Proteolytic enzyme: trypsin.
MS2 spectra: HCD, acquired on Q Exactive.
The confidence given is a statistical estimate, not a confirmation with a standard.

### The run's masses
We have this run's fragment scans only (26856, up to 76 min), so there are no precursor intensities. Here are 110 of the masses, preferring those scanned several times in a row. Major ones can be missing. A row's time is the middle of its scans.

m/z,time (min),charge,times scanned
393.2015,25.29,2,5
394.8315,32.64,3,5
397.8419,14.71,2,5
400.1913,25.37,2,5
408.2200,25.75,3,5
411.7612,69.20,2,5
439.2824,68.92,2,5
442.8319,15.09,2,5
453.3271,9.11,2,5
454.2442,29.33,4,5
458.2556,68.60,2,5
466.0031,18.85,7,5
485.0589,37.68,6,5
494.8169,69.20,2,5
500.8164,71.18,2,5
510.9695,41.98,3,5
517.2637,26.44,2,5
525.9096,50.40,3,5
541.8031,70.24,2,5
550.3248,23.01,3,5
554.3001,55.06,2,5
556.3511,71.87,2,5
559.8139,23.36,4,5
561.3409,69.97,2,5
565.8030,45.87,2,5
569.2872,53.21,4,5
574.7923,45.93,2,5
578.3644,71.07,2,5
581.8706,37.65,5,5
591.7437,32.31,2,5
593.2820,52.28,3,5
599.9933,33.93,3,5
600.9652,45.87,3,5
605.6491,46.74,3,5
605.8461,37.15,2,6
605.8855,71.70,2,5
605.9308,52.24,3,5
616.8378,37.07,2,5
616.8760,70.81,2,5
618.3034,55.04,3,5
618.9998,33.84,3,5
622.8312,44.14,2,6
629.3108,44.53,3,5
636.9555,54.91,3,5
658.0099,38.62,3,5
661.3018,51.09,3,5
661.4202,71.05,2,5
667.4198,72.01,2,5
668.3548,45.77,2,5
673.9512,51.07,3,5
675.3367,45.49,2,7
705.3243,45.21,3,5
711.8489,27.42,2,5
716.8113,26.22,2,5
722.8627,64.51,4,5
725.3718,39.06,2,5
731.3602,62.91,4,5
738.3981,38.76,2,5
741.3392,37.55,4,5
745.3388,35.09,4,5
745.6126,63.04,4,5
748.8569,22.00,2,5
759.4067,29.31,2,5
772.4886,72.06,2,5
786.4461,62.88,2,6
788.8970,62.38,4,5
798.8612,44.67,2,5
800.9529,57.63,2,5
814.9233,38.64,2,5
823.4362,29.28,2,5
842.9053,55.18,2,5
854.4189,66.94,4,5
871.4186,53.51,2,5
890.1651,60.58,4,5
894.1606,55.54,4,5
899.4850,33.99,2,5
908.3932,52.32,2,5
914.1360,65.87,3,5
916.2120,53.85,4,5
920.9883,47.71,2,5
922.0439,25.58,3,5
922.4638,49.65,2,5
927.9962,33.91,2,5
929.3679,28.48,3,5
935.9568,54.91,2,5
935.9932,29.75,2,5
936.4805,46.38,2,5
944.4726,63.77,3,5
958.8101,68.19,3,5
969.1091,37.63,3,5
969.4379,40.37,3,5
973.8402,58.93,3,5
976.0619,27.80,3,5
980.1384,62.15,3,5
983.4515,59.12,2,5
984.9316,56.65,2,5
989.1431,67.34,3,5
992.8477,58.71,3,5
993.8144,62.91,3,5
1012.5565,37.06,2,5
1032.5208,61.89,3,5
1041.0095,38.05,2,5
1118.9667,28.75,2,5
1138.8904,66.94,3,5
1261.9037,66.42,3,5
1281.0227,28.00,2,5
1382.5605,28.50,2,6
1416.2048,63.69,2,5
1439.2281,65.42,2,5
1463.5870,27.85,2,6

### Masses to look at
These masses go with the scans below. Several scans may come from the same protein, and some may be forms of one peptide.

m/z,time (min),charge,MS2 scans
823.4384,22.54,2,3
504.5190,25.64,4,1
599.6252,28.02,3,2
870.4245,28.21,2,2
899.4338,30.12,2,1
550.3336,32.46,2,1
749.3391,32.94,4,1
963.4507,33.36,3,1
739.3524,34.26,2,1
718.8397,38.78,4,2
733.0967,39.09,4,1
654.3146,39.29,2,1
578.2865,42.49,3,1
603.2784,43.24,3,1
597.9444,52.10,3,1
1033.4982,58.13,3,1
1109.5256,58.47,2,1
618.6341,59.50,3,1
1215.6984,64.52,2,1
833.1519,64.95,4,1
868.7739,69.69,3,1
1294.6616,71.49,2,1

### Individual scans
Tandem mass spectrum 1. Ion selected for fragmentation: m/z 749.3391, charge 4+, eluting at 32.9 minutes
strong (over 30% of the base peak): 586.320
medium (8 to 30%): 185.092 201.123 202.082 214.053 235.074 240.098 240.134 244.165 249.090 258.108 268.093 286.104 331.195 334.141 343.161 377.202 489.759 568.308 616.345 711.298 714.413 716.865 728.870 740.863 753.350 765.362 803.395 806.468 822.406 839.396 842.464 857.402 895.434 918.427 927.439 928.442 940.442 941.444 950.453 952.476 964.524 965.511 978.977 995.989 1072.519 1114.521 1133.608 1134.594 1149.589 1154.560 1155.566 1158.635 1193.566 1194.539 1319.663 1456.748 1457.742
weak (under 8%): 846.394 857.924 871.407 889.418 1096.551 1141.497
Peak identities: y6 at 586.32 | y15-CH4SO^2+ at 895.43 | y10 at 1133.61 | y2 at 244.17 | y15^2+ at 927.44 | y7 at 714.41 | y12^2+ at 728.87 | y11 at 1319.66 | b2 at 201.12 | y21^2+ at 1193.57 | y12 isotope at 1457.74 | int(PGTS) at 343.16 | y6-H2O at 568.31 | y8 at 842.46 | y3 at 331.20 | y12 at 1456.75 | y19^2+ at 1114.52 | y15-H2O^2+ at 918.43 | b11 at 1141.50
Best match: VTM[Oxidation]TC[Carbamidomethyl]SASSSISYM[Oxidation]HWYQQKPGTSPK
Conf.: fairly confident, 90%

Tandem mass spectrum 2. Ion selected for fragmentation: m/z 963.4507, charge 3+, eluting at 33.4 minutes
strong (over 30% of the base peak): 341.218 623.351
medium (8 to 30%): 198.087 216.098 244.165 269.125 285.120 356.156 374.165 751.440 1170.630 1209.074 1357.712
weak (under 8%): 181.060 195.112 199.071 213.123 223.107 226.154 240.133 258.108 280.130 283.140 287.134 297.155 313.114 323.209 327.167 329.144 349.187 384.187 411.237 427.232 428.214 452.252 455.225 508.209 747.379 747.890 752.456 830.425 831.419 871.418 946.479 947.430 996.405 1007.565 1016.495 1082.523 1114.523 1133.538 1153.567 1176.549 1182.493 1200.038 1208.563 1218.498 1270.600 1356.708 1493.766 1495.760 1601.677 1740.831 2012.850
Peak identities: y3 at 341.22 | y6 at 623.35 | y2 at 244.17 | b4-H2O at 356.16 | y10 at 1170.63 | int(SQ) at 216.10 | int(SQ-H2O) at 198.09 | b4 at 374.17 | y11 isotope at 1357.71 | b3-H2O at 269.13 | y7 at 751.44 | y20^2+ isotope at 1209.07 | y11 at 1356.71 | int(PGQ) at 283.14 | y12 at 1493.77 | y3-H2O at 323.21 | y4-NH3 at 452.25 | y20-CH4SO^2+ at 1176.55 | y2-H2O at 226.15 | b5-H2O at 455.23 | y20-NH3^2+ at 1200.04 | b3 at 287.13 | y9 at 1007.57 | y20^2+ at 1208.56 | int(QKPG) at 411.24 | int(PP) at 195.11 | y18^2+ at 1114.52 | b17-H2O^2+ at 996.41 | y12^2+ at 747.38 | y18-CH4SO^2+ at 1082.52
Best match: ASQSVSTSSYSYM[Oxidation]HWYQQKPGQPPK
Conf.: confident, 99%

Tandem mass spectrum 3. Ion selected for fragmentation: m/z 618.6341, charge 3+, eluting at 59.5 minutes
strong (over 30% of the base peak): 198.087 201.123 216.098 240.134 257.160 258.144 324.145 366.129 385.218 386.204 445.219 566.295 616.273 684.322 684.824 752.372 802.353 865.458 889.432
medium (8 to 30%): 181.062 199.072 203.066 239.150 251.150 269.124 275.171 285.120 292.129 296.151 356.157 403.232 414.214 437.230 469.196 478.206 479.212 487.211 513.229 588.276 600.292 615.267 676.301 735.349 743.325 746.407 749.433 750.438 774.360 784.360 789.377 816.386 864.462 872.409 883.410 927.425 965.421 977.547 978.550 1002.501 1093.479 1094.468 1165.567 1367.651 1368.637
Peak identities: y5 at 752.37 | y6 at 889.43 | y4 at 566.30 | y2-NH3 at 258.14 | y3-NH3 at 386.20 | int(SDY) at 366.13 | y10^2+ isotope at 684.82 | y2-H2O at 257.16 | y10^2+ at 684.32 | y6^2+ at 445.22 | y3-H2O at 385.22 | int(HWY) at 487.21 | y2 at 275.17 | y7 at 1002.50 | int(HWYQ) at 615.27 | y10 at 1367.65 | b4-H2O at 356.16 | y5-NH3 at 735.35 | y8 at 1165.57 | b3-H2O at 269.12 | int(YLH) at 414.21 | int(YLHW) at 600.29 | y3 at 403.23 | int(LHW) at 437.23 | int(ISDY) at 479.21 | int(WYQ) at 478.21 | y6-NH3 at 872.41 | y14-NH3^2+ at 883.41
Best match: ASQSISDYLHWYQQK
Conf.: confident, 99%

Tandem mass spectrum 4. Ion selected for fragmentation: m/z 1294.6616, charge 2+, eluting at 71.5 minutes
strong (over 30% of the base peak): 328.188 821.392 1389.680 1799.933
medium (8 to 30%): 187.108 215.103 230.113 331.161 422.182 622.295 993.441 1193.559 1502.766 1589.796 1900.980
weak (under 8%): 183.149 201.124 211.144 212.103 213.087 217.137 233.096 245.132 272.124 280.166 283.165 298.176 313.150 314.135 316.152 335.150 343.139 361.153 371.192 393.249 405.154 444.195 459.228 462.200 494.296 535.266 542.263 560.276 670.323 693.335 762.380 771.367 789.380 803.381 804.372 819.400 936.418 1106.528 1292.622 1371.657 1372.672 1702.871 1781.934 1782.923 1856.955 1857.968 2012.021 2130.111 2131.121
Peak identities: y13 at 1389.68 | y17 at 1799.93 | y7 at 821.39 | b3 at 328.19 | b2 at 215.10 | y11 at 1193.56 | y9 at 993.44 | y15 at 1589.80 | y14 at 1502.77 | y3 at 422.18 | a2 at 187.11 | int(TQ) at 230.11 | y18 at 1900.98 | int(TQT) at 331.16 | y5 at 622.30 | int(PLS) at 298.18 | int(PLS-H2O) at 280.17 | b5 at 560.28 | b4 at 459.23 | b7 at 789.38 | y6 at 693.34 | y13-H2O isotope at 1372.67 | y17-H2O isotope at 1782.92 | int(TQ-H2O) at 212.10 | y7-NH3 at 804.37 | b7-H2O at 771.37 | y13-H2O at 1371.66 | y17-H2O at 1781.93 | y10 at 1106.53 | y4 at 535.27 | int(MTQT) at 462.20 | b5-H2O at 542.26 | int(LM) at 245.13 | int(MT) at 233.10 | int(PL-CO) at 183.15 | y7-H2O at 803.38 | int(LS) at 201.12 | int(TQT-H2O) at 313.15 | y12 at 1292.62 | int(PL) at 211.14 | int(MTQ) at 361.15 | y16 at 1702.87 | b6-H2O at 670.32 | int(LM-CO) at 217.14 | y3-NH3 at 405.15 | y8 at 936.42 | y2 at 335.15 | y19-NH3 at 2012.02
Best match: DVLMTQTPLSLPVSLGDQASISC[Carbamidomethyl]R
Conf.: confident, 99%

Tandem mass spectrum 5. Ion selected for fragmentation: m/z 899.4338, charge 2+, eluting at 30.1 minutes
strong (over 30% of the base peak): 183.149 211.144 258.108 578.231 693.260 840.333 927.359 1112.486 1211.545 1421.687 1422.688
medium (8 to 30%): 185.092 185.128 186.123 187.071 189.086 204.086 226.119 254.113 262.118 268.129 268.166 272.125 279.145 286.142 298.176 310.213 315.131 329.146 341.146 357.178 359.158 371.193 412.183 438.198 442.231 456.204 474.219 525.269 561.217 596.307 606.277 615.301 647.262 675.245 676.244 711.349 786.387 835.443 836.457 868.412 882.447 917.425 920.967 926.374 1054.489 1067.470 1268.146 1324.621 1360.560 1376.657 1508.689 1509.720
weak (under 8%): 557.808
Peak identities: y8 at 1112.49 | y11 isotope at 1422.69 | y9 at 1211.55 | y11 at 1421.69 | y4 at 578.23 | b3-H2O at 272.13 | int(SPI) at 298.18 | b2 at 189.09 | b4-H2O at 359.16 | y10 at 1324.62 | y11^2+ at 711.35 | int(PIV) at 310.21 | y9^2+ at 606.28 | y12 at 1508.69 | y5-NH3 at 675.25 | y7 at 926.37 | b5-H2O at 456.20 | b5 at 474.22 | y4-NH3 at 561.22 | int(TSP-H2O) at 268.13 | int(TSP) at 286.14
Best match: TSTSPIVK[Carboxymethyl]SFNRNEC[Carbamidomethyl]
Conf.: leaning, 75%
Could also be: another sequence or form [doubtful, 25%]

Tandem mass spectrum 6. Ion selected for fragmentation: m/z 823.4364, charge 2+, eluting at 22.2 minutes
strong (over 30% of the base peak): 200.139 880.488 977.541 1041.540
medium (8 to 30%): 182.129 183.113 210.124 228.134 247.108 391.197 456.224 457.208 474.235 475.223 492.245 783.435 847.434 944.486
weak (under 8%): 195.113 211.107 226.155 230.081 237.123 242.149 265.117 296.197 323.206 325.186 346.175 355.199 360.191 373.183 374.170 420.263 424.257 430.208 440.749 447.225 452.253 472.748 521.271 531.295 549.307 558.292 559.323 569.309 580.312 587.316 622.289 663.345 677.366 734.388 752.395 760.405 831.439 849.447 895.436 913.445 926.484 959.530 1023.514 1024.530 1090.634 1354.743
Peak identities: y9-CH4SO at 977.54 | y9 at 1041.54 | y8-CH4SO at 880.49 | a2 at 200.14 | b4-H2O at 474.24 | b2 at 228.13 | y8 at 944.49 | y7-CH4SO at 783.44 | int(YT-H2O) at 247.11 | y7 at 847.43 | b2-H2O at 210.12 | b4-NH3 at 475.22 | b4 at 492.25 | b3 at 391.20 | int(YT) at 265.12 | int(PPPKEQ) at 677.37 | y8^2+ at 472.75 | b3-NH3 at 374.17 | b3-H2O at 373.18 | b5-H2O at 587.32 | y5-CH4SO at 558.29 | int(PPK) at 323.21 | y9^2+ at 521.27 | int(YT-CO) at 237.12 | int(PPPK) at 420.26 | int(PK) at 226.16 | b2-NH3 at 211.11 | y5 at 622.29 | int(PPKEQ) at 580.31 | int(PP) at 195.11 | y8-H2O at 926.48 | y12-CH4SO at 1354.74 | int(PPKE) at 452.25 | y8-CH4SO^2+ at 440.75 | int(PKE) at 355.20
Best match: QVYTIPPPKEQM[Oxidation]AK
Conf.: confident, 98%

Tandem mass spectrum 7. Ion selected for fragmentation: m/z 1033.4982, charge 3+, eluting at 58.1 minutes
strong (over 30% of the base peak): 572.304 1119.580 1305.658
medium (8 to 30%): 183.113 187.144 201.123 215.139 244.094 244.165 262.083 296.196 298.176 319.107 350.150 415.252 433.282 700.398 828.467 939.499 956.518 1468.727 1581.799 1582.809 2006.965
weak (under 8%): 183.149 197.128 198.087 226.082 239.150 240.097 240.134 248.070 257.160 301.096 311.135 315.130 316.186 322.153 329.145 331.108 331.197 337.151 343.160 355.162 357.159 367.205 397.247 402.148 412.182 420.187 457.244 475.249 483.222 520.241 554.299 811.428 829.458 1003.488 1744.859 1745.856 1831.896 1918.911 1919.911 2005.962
Peak identities: y6 at 572.30 | y10 at 1119.58 | y11 at 1305.66 | y12 at 1468.73 | y7 at 700.40 | b3-H2O at 296.20 | y2 at 244.17 | b2 at 201.12 | b2-H2O at 183.11 | int(TL) at 215.14 | int(TL-CO) at 187.14 | y9 at 956.52 | y13 isotope at 1582.81 | y13 at 1581.80 | y9-NH3 at 939.50 | y17 isotope at 2006.97 | int(YW) at 350.15 | b4 at 415.25 | int(TLT-H2O) at 298.18 | int(TC[Carbamidomethyl]) at 262.08 | y8 at 828.47 | int(C[Carbamidomethyl]SA) at 319.11 | y3 at 331.20 | int(C[Carbamidomethyl]SA-H2O) at 301.10 | y8-NH3 at 811.43 | y16 isotope at 1919.91 | int(YQQ) at 420.19 | int(TLT) at 316.19 | y6-H2O at 554.30 | y14 isotope at 1745.86 | y17^2+ at 1003.49 | y17 at 2005.96 | b4-H2O at 397.25 | int(QK) at 257.16 | int(YW-CO) at 322.15 | int(TL-H2O) at 197.13 | y15 at 1831.90 | int(PGSS) at 329.15 | y5-H2O at 457.24 | int(C[Carbamidomethyl]S) at 248.07 | y16 at 1918.91 | y14 at 1744.86 | y5 at 475.25
Best match: VTLTC[Carbamidomethyl]SASSSVSSSYLYWYQQKPGSSPK
Conf.: confident, 99%

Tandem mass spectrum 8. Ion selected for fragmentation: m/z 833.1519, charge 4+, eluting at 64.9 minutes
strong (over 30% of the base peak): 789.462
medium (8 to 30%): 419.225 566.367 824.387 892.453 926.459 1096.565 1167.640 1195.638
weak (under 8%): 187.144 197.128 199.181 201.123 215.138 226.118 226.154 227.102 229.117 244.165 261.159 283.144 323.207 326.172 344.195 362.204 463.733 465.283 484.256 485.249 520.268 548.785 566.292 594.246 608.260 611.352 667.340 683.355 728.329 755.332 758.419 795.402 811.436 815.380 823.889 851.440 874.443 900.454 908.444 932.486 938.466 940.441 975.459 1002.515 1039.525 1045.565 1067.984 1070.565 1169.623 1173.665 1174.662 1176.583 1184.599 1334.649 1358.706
Peak identities: b8 at 926.46 | b10 at 1096.57 | y9 at 892.45 | b11 at 1195.64 | a11 at 1167.64 | y5 at 419.23 | b8^2+ at 463.73 | y7 at 667.34 | b7 at 811.44 | y6 at 566.29 | b10^2+ at 548.79 | y13 at 1334.65 | b8-H2O at 908.44 | b12 at 1358.71 | y11 at 1176.58 | y18^2+ at 1067.98 | y8 at 795.40 | b4-NH3 at 465.28 | y4 at 362.20 | y4-H2O at 344.20 | b5 at 611.35 | y9-H2O at 874.44
Best match: [Delta:H(2)C(2)]-ISRVEAEDLGVYYC[Carbamidomethyl]WQGTHFPQTFGGGTK
Conf.: leaning, 80%
Could also be: another sequence or form [doubtful, 20%]

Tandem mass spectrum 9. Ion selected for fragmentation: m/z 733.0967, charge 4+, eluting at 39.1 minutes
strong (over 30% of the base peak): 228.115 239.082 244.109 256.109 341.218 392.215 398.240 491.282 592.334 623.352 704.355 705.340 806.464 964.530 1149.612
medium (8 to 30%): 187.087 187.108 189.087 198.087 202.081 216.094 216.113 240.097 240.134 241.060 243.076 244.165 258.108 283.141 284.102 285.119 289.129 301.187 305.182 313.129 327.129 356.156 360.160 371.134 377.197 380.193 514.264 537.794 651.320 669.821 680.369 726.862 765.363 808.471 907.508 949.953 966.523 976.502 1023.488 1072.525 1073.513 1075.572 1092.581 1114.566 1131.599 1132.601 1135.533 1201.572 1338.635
Peak identities: y3 at 398.24 | y2 at 301.19 | y6 at 680.37 | b4-H2O at 356.16 | y1-NH3 at 187.11 | y7 at 808.47
Best match: ASQSVSTSSYSYMHWYQQKPGQPPK[Carbamidomethyl]
Conf.: doubtful, 20%
Could also be: ASQSVSTSSYSYMHWYQQK[Carbamidomethyl]PGQPPK [doubtful, 15%]; another sequence or form [leaning, 65%]

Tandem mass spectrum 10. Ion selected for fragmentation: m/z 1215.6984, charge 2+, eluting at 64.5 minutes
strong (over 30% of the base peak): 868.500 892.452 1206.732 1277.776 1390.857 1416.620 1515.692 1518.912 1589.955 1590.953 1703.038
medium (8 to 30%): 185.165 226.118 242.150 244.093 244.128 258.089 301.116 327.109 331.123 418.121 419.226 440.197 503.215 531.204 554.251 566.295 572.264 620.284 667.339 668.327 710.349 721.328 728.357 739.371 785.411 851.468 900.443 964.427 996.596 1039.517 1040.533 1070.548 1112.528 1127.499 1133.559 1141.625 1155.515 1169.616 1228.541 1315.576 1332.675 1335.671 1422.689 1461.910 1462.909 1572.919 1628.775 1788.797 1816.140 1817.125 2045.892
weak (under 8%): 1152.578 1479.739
Peak identities: y11 at 1206.73 | y8 at 868.50 | y16 isotope at 1590.95 | y16 at 1589.96 | y15 at 1518.91 | y12 at 1277.78 | y13 at 1390.86 | y17 at 1703.04 | y9 at 996.60 | b8-H2O at 710.35 | b8 at 728.36 | y14 isotope at 1462.91 | b12 at 1040.53 | y8-NH3 at 851.47 | y14 at 1461.91 | b3-H2O at 226.12 | int(SAGD) at 331.12 | int(AGD) at 244.09 | int(GDQ) at 301.12 | y16-NH3 at 1572.92 | int(IAG) at 242.15 | b3 at 244.13 | y18 at 1816.14
Best match: GVSAGDQLIAGALAPIKPGNALQLR
Conf.: fairly confident, 90%
Likely interfering peptide: LVSSPC[Carbamidomethyl]C[Carbamidomethyl]IVTSTYGWTANMER (2+, m/z 1216.55): y5 at 620.28 | y6 at 721.33 | y8 at 964.43 | y9 at 1127.50 | y10 at 1228.54 | y11 at 1315.58 | y12 at 1416.62 | y13 at 1515.69 | y14 at 1628.78 | y15 at 1788.80 | y17 at 2045.89

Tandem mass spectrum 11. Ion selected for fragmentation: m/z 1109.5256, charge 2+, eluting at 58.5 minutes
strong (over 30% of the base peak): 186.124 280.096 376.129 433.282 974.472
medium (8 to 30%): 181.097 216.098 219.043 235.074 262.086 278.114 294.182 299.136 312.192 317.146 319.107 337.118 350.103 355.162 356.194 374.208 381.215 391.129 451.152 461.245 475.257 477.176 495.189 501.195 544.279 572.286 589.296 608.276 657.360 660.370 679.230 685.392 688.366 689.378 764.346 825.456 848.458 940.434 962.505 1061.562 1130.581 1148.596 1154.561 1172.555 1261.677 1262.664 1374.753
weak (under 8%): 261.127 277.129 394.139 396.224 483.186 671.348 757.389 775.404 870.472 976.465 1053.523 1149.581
Peak identities: y2 at 280.10 | y4-H2O at 376.13 | y2-H2O at 262.09 | y3-H2O at 319.11 | int(PTLYNV) at 688.37 | y5-H2O at 477.18 | b8 at 848.46 | int(PTL-H2O) at 294.18 | b9 at 962.51 | b4 at 374.21 | int(PTLYN) at 589.30 | b7 at 685.39 | y7-H2O at 679.23 | y5 at 495.19 | b10 at 1061.56 | b11-H2O at 1130.58 | y3 at 337.12 | int(TGG) at 216.10 | b11 at 1148.60 | int(M[Oxidation]SDT) at 451.15 | int(TGGT) at 317.15 | int(M[Oxidation]SD) at 350.10 | int(PTL) at 312.19 | b12 at 1261.68 | int(SLIM[Oxidation]) at 461.25 | b13 at 1374.75 | int(PTLY) at 475.26 | b4-H2O at 356.19 | y4 at 394.14
Best match: STGKPTLYNVSLIM[Oxidation]SDTGGTC[Carbamidomethyl]
Conf.: confident, 99%

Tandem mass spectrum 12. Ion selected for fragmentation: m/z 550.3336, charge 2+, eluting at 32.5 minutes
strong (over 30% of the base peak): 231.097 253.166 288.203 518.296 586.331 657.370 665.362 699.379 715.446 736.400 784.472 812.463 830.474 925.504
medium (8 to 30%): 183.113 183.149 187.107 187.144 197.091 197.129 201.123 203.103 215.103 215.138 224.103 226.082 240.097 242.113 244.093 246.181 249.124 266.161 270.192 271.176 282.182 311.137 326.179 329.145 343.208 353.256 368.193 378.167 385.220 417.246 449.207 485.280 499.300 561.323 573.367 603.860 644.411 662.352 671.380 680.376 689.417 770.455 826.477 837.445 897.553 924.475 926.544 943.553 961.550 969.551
Peak identities: y2 at 288.20 | y8 at 830.47 | b7 at 699.38 | b8 at 812.46 | b2-NH3 at 253.17 | a8 at 784.47 | int(GAEA) at 329.15 | y2-NH3 at 271.18 | a7 at 671.38 | b2 at 270.19 | b5 at 499.30 | y9 at 943.55
Best match: RLTGAEALLR
Conf.: fairly confident, 95%

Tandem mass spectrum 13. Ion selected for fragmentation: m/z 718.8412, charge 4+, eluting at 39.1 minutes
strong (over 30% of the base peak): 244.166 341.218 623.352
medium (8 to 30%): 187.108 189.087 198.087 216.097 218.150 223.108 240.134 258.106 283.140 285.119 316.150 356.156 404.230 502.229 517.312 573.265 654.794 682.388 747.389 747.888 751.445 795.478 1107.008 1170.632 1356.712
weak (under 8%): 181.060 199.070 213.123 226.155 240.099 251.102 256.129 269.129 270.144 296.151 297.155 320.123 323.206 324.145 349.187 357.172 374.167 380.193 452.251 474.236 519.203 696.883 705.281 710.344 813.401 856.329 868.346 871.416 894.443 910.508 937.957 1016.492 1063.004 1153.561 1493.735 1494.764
Compared with scan 2, this peptide measures about 15.99 Da lighter. The peaks in common include that scan's b4, y2, y3, y6, y7, y10, y11 and y12^2+.
Peak identities: y3 at 341.22 | y6 at 623.35 | y2 at 244.17 | int(SV) at 187.11 | b4-H2O at 356.16 | int(SQ-H2O) at 198.09 | y10 at 1170.63 | int(SQ) at 216.10 | y11 at 1356.71 | int(ST) at 189.09 | int(PGQ) at 283.14 | y12^2+ isotope at 747.89 | int(SY-CO) at 223.11 | y12^2+ at 747.39 | y7 at 751.45 | y3-H2O at 323.21 | b3-H2O at 269.13 | y15^2+ at 937.96 | int(PGQP) at 380.19 | y2-H2O at 226.16 | b4 at 374.17 | int(SYMH) at 519.20 | int(HW) at 324.15 | y4-NH3 at 452.25 | y14^2+ at 894.44 | int(HW-CO) at 296.15 | int(SY) at 251.10 | y17^2+ at 1063.00
Best match: ASQSVSTSSYSYMHWYQQKPGQPPK
Conf.: fairly confident, 90%

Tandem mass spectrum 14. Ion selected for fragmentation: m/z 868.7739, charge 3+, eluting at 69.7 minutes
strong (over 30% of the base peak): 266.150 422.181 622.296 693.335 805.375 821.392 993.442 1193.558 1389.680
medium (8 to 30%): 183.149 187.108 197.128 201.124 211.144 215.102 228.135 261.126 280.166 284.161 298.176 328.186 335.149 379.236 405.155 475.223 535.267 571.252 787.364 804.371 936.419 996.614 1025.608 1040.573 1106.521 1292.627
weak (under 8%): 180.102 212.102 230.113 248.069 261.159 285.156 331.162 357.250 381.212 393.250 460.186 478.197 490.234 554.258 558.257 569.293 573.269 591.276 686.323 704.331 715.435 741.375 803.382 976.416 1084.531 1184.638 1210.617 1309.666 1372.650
Relative to scan 4, the neutral mass is about 15.99 Da heavier. The peaks in common include scan 4's y6, y7, y8, y9, y10, y11, y12 and y13. Shifted by that mass: that scan's b4 to 475.22, b7 to 805.38.
Peak identities: y9 at 993.44 | y11 at 1193.56 | y13 at 1389.68 | y7 at 821.39 | y5 at 622.30 | y6 at 693.34 | y3 at 422.18 | b7 at 805.38 | int(PVS-H2O) at 266.15 | y8 at 936.42 | y10 at 1106.52 | b2 at 215.10 | int(PLS-H2O) at 280.17 | a2 at 187.11 | int(PVS) at 284.16 | int(PV) at 197.13 | b3 at 328.19 | b7-H2O at 787.36 | y7-NH3 at 804.37 | int(PLS) at 298.18 | int(PL-CO) at 183.15 | b4 at 475.22 | y4 at 535.27 | y12 at 1292.63 | int(PL) at 211.14 | int(LS) at 201.12 | int(LM[Oxidation]) at 261.13 | y3-NH3 at 405.16 | y2 at 335.15 | b5-H2O at 558.26 | int(TQT) at 331.16 | int(M[Oxidation]TQT) at 478.20 | b7-CH4SO at 741.38 | y7-H2O at 803.38 | b6-H2O at 686.32 | b6 at 704.33 | b10-H2O at 1084.53 | int(TQ-H2O) at 212.10 | int(SC[Carbamidomethyl]) at 248.07 | int(PVSLGD) at 569.29 | y9-NH3 at 976.42 | int(TQ) at 230.11 | y13-NH3 at 1372.65 | int(LM[Oxidation]TQ) at 490.23
Best match: DVLM[Oxidation]TQTPLSLPVSLGDQASISC[Carbamidomethyl]R
Conf.: confident, 98%

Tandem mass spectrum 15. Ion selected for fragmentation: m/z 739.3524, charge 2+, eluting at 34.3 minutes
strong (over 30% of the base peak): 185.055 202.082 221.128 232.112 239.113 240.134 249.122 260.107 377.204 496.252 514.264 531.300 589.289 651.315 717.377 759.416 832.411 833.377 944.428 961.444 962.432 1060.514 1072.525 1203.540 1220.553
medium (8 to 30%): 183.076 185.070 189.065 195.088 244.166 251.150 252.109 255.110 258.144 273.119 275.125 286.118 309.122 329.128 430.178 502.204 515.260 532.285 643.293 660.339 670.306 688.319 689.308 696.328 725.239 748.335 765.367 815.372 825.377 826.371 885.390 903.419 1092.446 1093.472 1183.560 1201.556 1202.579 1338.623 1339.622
Peak identities: y5 at 717.38 | y7 at 961.44 | y8 at 1060.51 | y9 at 1220.55 | y6 at 832.41 | y10-H2O^2+ at 651.32 | y4-NH3 at 514.26 | y9-NH3 at 1203.54 | y7-NH3 at 944.43 | y4 at 531.30 | b3-H2O at 240.13 | b3 at 258.14 | y6-NH3 at 815.37
Best match: ASVC[Carbamidomethyl]VEDWNNRK
Conf.: confident, 99%

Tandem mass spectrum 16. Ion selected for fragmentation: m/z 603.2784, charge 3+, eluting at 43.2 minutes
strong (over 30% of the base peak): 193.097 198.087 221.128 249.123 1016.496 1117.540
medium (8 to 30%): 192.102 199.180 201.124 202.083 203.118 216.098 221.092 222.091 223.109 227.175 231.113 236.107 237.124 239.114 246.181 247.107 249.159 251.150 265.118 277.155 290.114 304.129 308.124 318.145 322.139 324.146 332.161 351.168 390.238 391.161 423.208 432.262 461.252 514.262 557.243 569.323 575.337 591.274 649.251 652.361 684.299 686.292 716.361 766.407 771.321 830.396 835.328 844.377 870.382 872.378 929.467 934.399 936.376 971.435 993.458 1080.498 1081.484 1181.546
Peak identities: y9-CH4SO at 1117.54 | b3-H2O at 198.09 | y8-CH4SO at 1016.50 | y3 at 432.26 | y8 at 1080.50 | y9 at 1181.55 | y4 at 569.32 | y7 at 993.46 | y6 at 830.40 | y2 at 246.18 | y7-CH4SO at 929.47 | b3 at 216.10 | y5-CH4SO at 652.36 | y9^2+ at 591.27 | y5 at 716.36
Best match: ASGYTFTSYNM[Oxidation]HWVK
Conf.: confident, 99%

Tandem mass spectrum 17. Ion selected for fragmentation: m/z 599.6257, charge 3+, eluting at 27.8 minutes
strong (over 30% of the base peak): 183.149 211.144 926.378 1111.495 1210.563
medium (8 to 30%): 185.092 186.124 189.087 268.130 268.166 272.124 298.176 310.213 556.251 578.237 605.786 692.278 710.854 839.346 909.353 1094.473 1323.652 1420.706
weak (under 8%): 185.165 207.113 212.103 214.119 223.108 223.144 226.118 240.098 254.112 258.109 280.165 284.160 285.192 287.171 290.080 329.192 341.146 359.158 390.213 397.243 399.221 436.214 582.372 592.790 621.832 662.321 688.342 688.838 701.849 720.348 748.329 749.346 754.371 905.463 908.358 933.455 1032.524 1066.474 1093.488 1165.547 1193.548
Peak identities: y7 at 926.38 | y8 at 1111.50 | int(PI-CO) at 183.15 | y9 at 1210.56 | int(PI) at 211.14 | b2 at 189.09 | y6 at 839.35 | y11^2+ at 710.85 | y5 at 692.28 | int(SPI) at 298.18 | y8^2+ at 556.25 | y10 at 1323.65 | int(SP) at 185.09 | int(PIV) at 310.21 | y9^2+ at 605.79 | b3-H2O at 272.12 | y7-NH3 at 909.35 | y8-NH3 at 1094.47 | y11 at 1420.71 | y4 at 578.24 | b4-H2O at 359.16 | int(SPI-H2O) at 280.17 | y10^2+ at 662.32 | int(VK[Carbamidomethyl]) at 285.19 | int(SPIV) at 397.24 | int(TSPI) at 399.22 | y2-H2O at 290.08 | y12^2+ at 754.37 | y11-H2O^2+ at 701.85 | y8-H2O at 1093.49
Best match: TSTSPIVK[Carbamidomethyl]SFNRNEC[Carbamidomethyl]
Conf.: fairly confident, 90%

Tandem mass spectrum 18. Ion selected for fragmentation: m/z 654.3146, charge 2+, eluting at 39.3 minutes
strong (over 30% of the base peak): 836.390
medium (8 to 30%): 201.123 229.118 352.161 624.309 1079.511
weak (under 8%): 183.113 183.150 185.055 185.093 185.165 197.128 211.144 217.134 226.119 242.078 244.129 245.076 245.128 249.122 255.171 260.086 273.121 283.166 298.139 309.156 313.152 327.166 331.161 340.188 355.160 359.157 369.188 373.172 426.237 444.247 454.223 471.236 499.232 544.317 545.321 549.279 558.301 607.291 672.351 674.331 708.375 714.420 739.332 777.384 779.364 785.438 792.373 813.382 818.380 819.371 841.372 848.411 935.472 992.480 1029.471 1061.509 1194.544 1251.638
Peak identities: y8 at 836.39 | y11 at 1079.51 | y6 at 624.31 | b2 at 229.12 | a2 at 201.12 | int(DSG-H2O) at 242.08 | y10 at 992.48 | b4-H2O at 355.16 | int(PDR) at 369.19 | int(SGV) at 244.13 | int(DSG) at 260.09 | y8-H2O at 818.38 | y12 at 1194.54 | int(DSGV) at 359.16 | b4 at 373.17 | y8-NH3 at 819.37 | y7 at 739.33 | int(PDRFTG) at 674.33 | int(FT) at 249.12 | int(SGV-H2O) at 226.12 | int(VP) at 197.13 | y11-H2O at 1061.51 | b3-H2O at 298.14
Best match: LDSGVPDRFTGSG
Conf.: confident, 99%

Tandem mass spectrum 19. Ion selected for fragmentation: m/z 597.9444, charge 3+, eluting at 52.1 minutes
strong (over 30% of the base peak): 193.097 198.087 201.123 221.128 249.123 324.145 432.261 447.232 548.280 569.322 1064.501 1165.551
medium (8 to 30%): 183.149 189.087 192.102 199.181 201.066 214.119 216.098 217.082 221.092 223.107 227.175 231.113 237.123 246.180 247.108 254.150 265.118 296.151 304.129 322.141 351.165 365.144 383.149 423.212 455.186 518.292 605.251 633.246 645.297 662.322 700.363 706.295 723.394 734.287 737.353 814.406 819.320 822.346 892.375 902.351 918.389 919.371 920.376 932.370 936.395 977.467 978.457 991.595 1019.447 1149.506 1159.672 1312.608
Against scan 16, this peptide measures about 16.00 Da lighter. The peaks in common include that scan's b3, y2, y3 and y4. Shifted by that mass: scan 16's y5 to 700.36, y6 to 814.41, y7 to 977.47, y8 to 1064.50, y9 to 1165.55.
Peak identities: y8 at 1064.50 | y9 at 1165.55 | y4 at 569.32 | y3 at 432.26 | b3-H2O at 198.09 | int(GYT-H2O) at 304.13 | y7 at 977.47 | y6 at 814.41 | y5 at 700.36 | int(GYT) at 322.14 | int(HWV) at 423.21 | int(NMH) at 383.15 | int(MHW) at 455.19 | int(SYN) at 365.14 | y2 at 246.18 | b3 at 216.10 | y10 at 1312.61
Best match: ASGYTFTSYNMHWVK
Conf.: confident, 99%

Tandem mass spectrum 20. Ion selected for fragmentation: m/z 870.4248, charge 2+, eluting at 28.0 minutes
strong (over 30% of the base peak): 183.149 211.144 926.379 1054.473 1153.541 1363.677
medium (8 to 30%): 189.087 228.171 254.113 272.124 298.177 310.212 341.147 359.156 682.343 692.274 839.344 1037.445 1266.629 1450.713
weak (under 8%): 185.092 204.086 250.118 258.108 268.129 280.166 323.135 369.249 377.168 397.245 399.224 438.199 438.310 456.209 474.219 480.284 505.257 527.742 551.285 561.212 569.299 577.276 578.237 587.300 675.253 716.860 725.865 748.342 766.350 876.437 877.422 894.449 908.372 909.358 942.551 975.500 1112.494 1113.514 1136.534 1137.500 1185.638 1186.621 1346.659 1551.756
Relative to scan 17, the neutral mass is about 57.02 Da lighter. The peaks in common include that scan's b2, y4, y5, y6 and y7. Shifted by that mass, divided by the ion's charge: that scan's y8 to 1054.47, y8^2+ to 527.74, y9 to 1153.54, y9^2+ to 577.28, y10 to 1266.63.
Peak identities: y8 at 1054.47 | y7 at 926.38 | y11 at 1363.68 | y9 at 1153.54 | int(PI-CO) at 183.15 | int(PI) at 211.14 | y10 at 1266.63 | b2 at 189.09 | y6 at 839.34 | y11^2+ at 682.34 | b3-H2O at 272.12 | b4-H2O at 359.16 | y12 at 1450.71 | y8-NH3 at 1037.45 | int(PIV) at 310.21 | int(VK) at 228.17 | int(SPI) at 298.18 | y5 at 692.27 | y11-NH3 at 1346.66 | y13 at 1551.76 | y4 at 578.24 | b5-H2O at 456.21 | y7-NH3 at 909.36 | y12^2+ at 725.87 | y8^2+ at 527.74 | b4 at 377.17 | b5 at 474.22 | int(SP) at 185.09 | y9^2+ at 577.28 | int(SPIV) at 397.25 | y5-NH3 at 675.25 | y7-H2O at 908.37 | b8-NH3^2+ at 399.22 | y12-H2O^2+ at 716.86 | b6 at 587.30 | b6-H2O at 569.30 | y4-NH3 at 561.21 | int(SPI-H2O) at 280.17 | int(PIVK) at 438.31
Best match: TSTSPIVKSFNRNEC[Carbamidomethyl]
Conf.: confident, 98%

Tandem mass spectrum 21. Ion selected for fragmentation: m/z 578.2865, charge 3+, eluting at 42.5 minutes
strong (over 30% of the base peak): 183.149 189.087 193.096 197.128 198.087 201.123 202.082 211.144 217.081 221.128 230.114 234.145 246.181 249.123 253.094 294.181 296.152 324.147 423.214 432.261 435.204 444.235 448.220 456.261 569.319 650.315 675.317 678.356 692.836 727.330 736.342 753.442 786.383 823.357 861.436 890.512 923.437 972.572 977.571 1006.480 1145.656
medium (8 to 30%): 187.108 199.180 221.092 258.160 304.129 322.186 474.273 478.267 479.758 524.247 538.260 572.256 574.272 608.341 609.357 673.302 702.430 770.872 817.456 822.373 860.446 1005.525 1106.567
Peak identities: y4 at 569.32 | y2 at 246.18 | y3 at 432.26 | y6 at 753.44 | b3-H2O at 198.09 | y9 at 1106.57 | y8 at 1005.53
Best match: ASGYTFTDHAIHWVK
Conf.: fairly confident, 90%

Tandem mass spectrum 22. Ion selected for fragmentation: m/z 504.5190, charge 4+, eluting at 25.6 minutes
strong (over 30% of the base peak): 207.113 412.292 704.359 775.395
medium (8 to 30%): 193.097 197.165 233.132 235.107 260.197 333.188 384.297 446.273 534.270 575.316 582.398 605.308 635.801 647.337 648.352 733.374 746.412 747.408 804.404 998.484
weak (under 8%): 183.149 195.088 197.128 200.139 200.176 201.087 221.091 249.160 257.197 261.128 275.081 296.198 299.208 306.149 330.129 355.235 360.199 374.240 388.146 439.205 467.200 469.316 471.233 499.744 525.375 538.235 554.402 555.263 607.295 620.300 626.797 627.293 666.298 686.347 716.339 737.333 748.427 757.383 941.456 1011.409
Peak identities: b4 at 412.29 | y7 at 804.40 | b6 at 582.40 | y2 at 260.20 | a4 at 384.30 | y12^2+ at 635.80 | y5 at 605.31 | y9 at 998.48 | y4 at 534.27 | y10-NH3^2+ at 555.26 | y8 at 941.46 | a6 at 554.40 | y12-NH3^2+ at 627.29 | y6-NH3 at 716.34 | y8^2+ at 471.23 | b3 at 299.21 | y11^2+ at 607.30 | y3 at 374.24 | y14-NH3^2+ at 737.33 | y12-H2O^2+ at 626.80 | a2 at 200.18 | y9^2+ at 499.74 | int(AIIG) at 355.24 | b5 at 525.38
Best match: KVAIIGYGSQGHAQAC[Carbamidomethyl]NLK
Conf.: confident, 99%

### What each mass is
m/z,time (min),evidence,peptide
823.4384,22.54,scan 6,QVYTIPPPKEQM[Oxidation]AK
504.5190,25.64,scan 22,KVAIIGYGSQGHAQAC[Carbamidomethyl]NLK
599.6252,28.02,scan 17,TSTSPIVK[Carbamidomethyl]SFNRNEC[Carbamidomethyl]
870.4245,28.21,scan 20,TSTSPIVKSFNRNEC[Carbamidomethyl]
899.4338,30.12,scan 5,TSTSPIVK[Carboxymethyl]SFNRNEC[Carbamidomethyl] (uncertain)
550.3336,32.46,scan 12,RLTGAEALLR
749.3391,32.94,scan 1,VTM[Oxidation]TC[Carbamidomethyl]SASSSISYM[Oxidation]HWYQQKPGTSPK
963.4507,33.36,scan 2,ASQSVSTSSYSYM[Oxidation]HWYQQKPGQPPK
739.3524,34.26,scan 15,ASVC[Carbamidomethyl]VEDWNNRK
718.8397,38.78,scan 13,ASQSVSTSSYSYMHWYQQKPGQPPK
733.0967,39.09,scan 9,ASQSVSTSSYSYMHWYQQKPGQPPK[Carbamidomethyl] (only a guess)
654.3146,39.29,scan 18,LDSGVPDRFTGSG
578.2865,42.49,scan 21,ASGYTFTDHAIHWVK
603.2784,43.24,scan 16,ASGYTFTSYNM[Oxidation]HWVK
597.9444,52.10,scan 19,ASGYTFTSYNMHWVK
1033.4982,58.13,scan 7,VTLTC[Carbamidomethyl]SASSSVSSSYLYWYQQKPGSSPK
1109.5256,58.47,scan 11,STGKPTLYNVSLIM[Oxidation]SDTGGTC[Carbamidomethyl]
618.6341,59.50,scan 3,ASQSISDYLHWYQQK
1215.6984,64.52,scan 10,GVSAGDQLIAGALAPIKPGNALQLR
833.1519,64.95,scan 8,[Delta:H(2)C(2)]-ISRVEAEDLGVYYC[Carbamidomethyl]WQGTHFPQTFGGGTK (uncertain)
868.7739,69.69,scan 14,DVLM[Oxidation]TQTPLSLPVSLGDQASISC[Carbamidomethyl]R
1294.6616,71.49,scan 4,DVLMTQTPLSLPVSLGDQASISC[Carbamidomethyl]R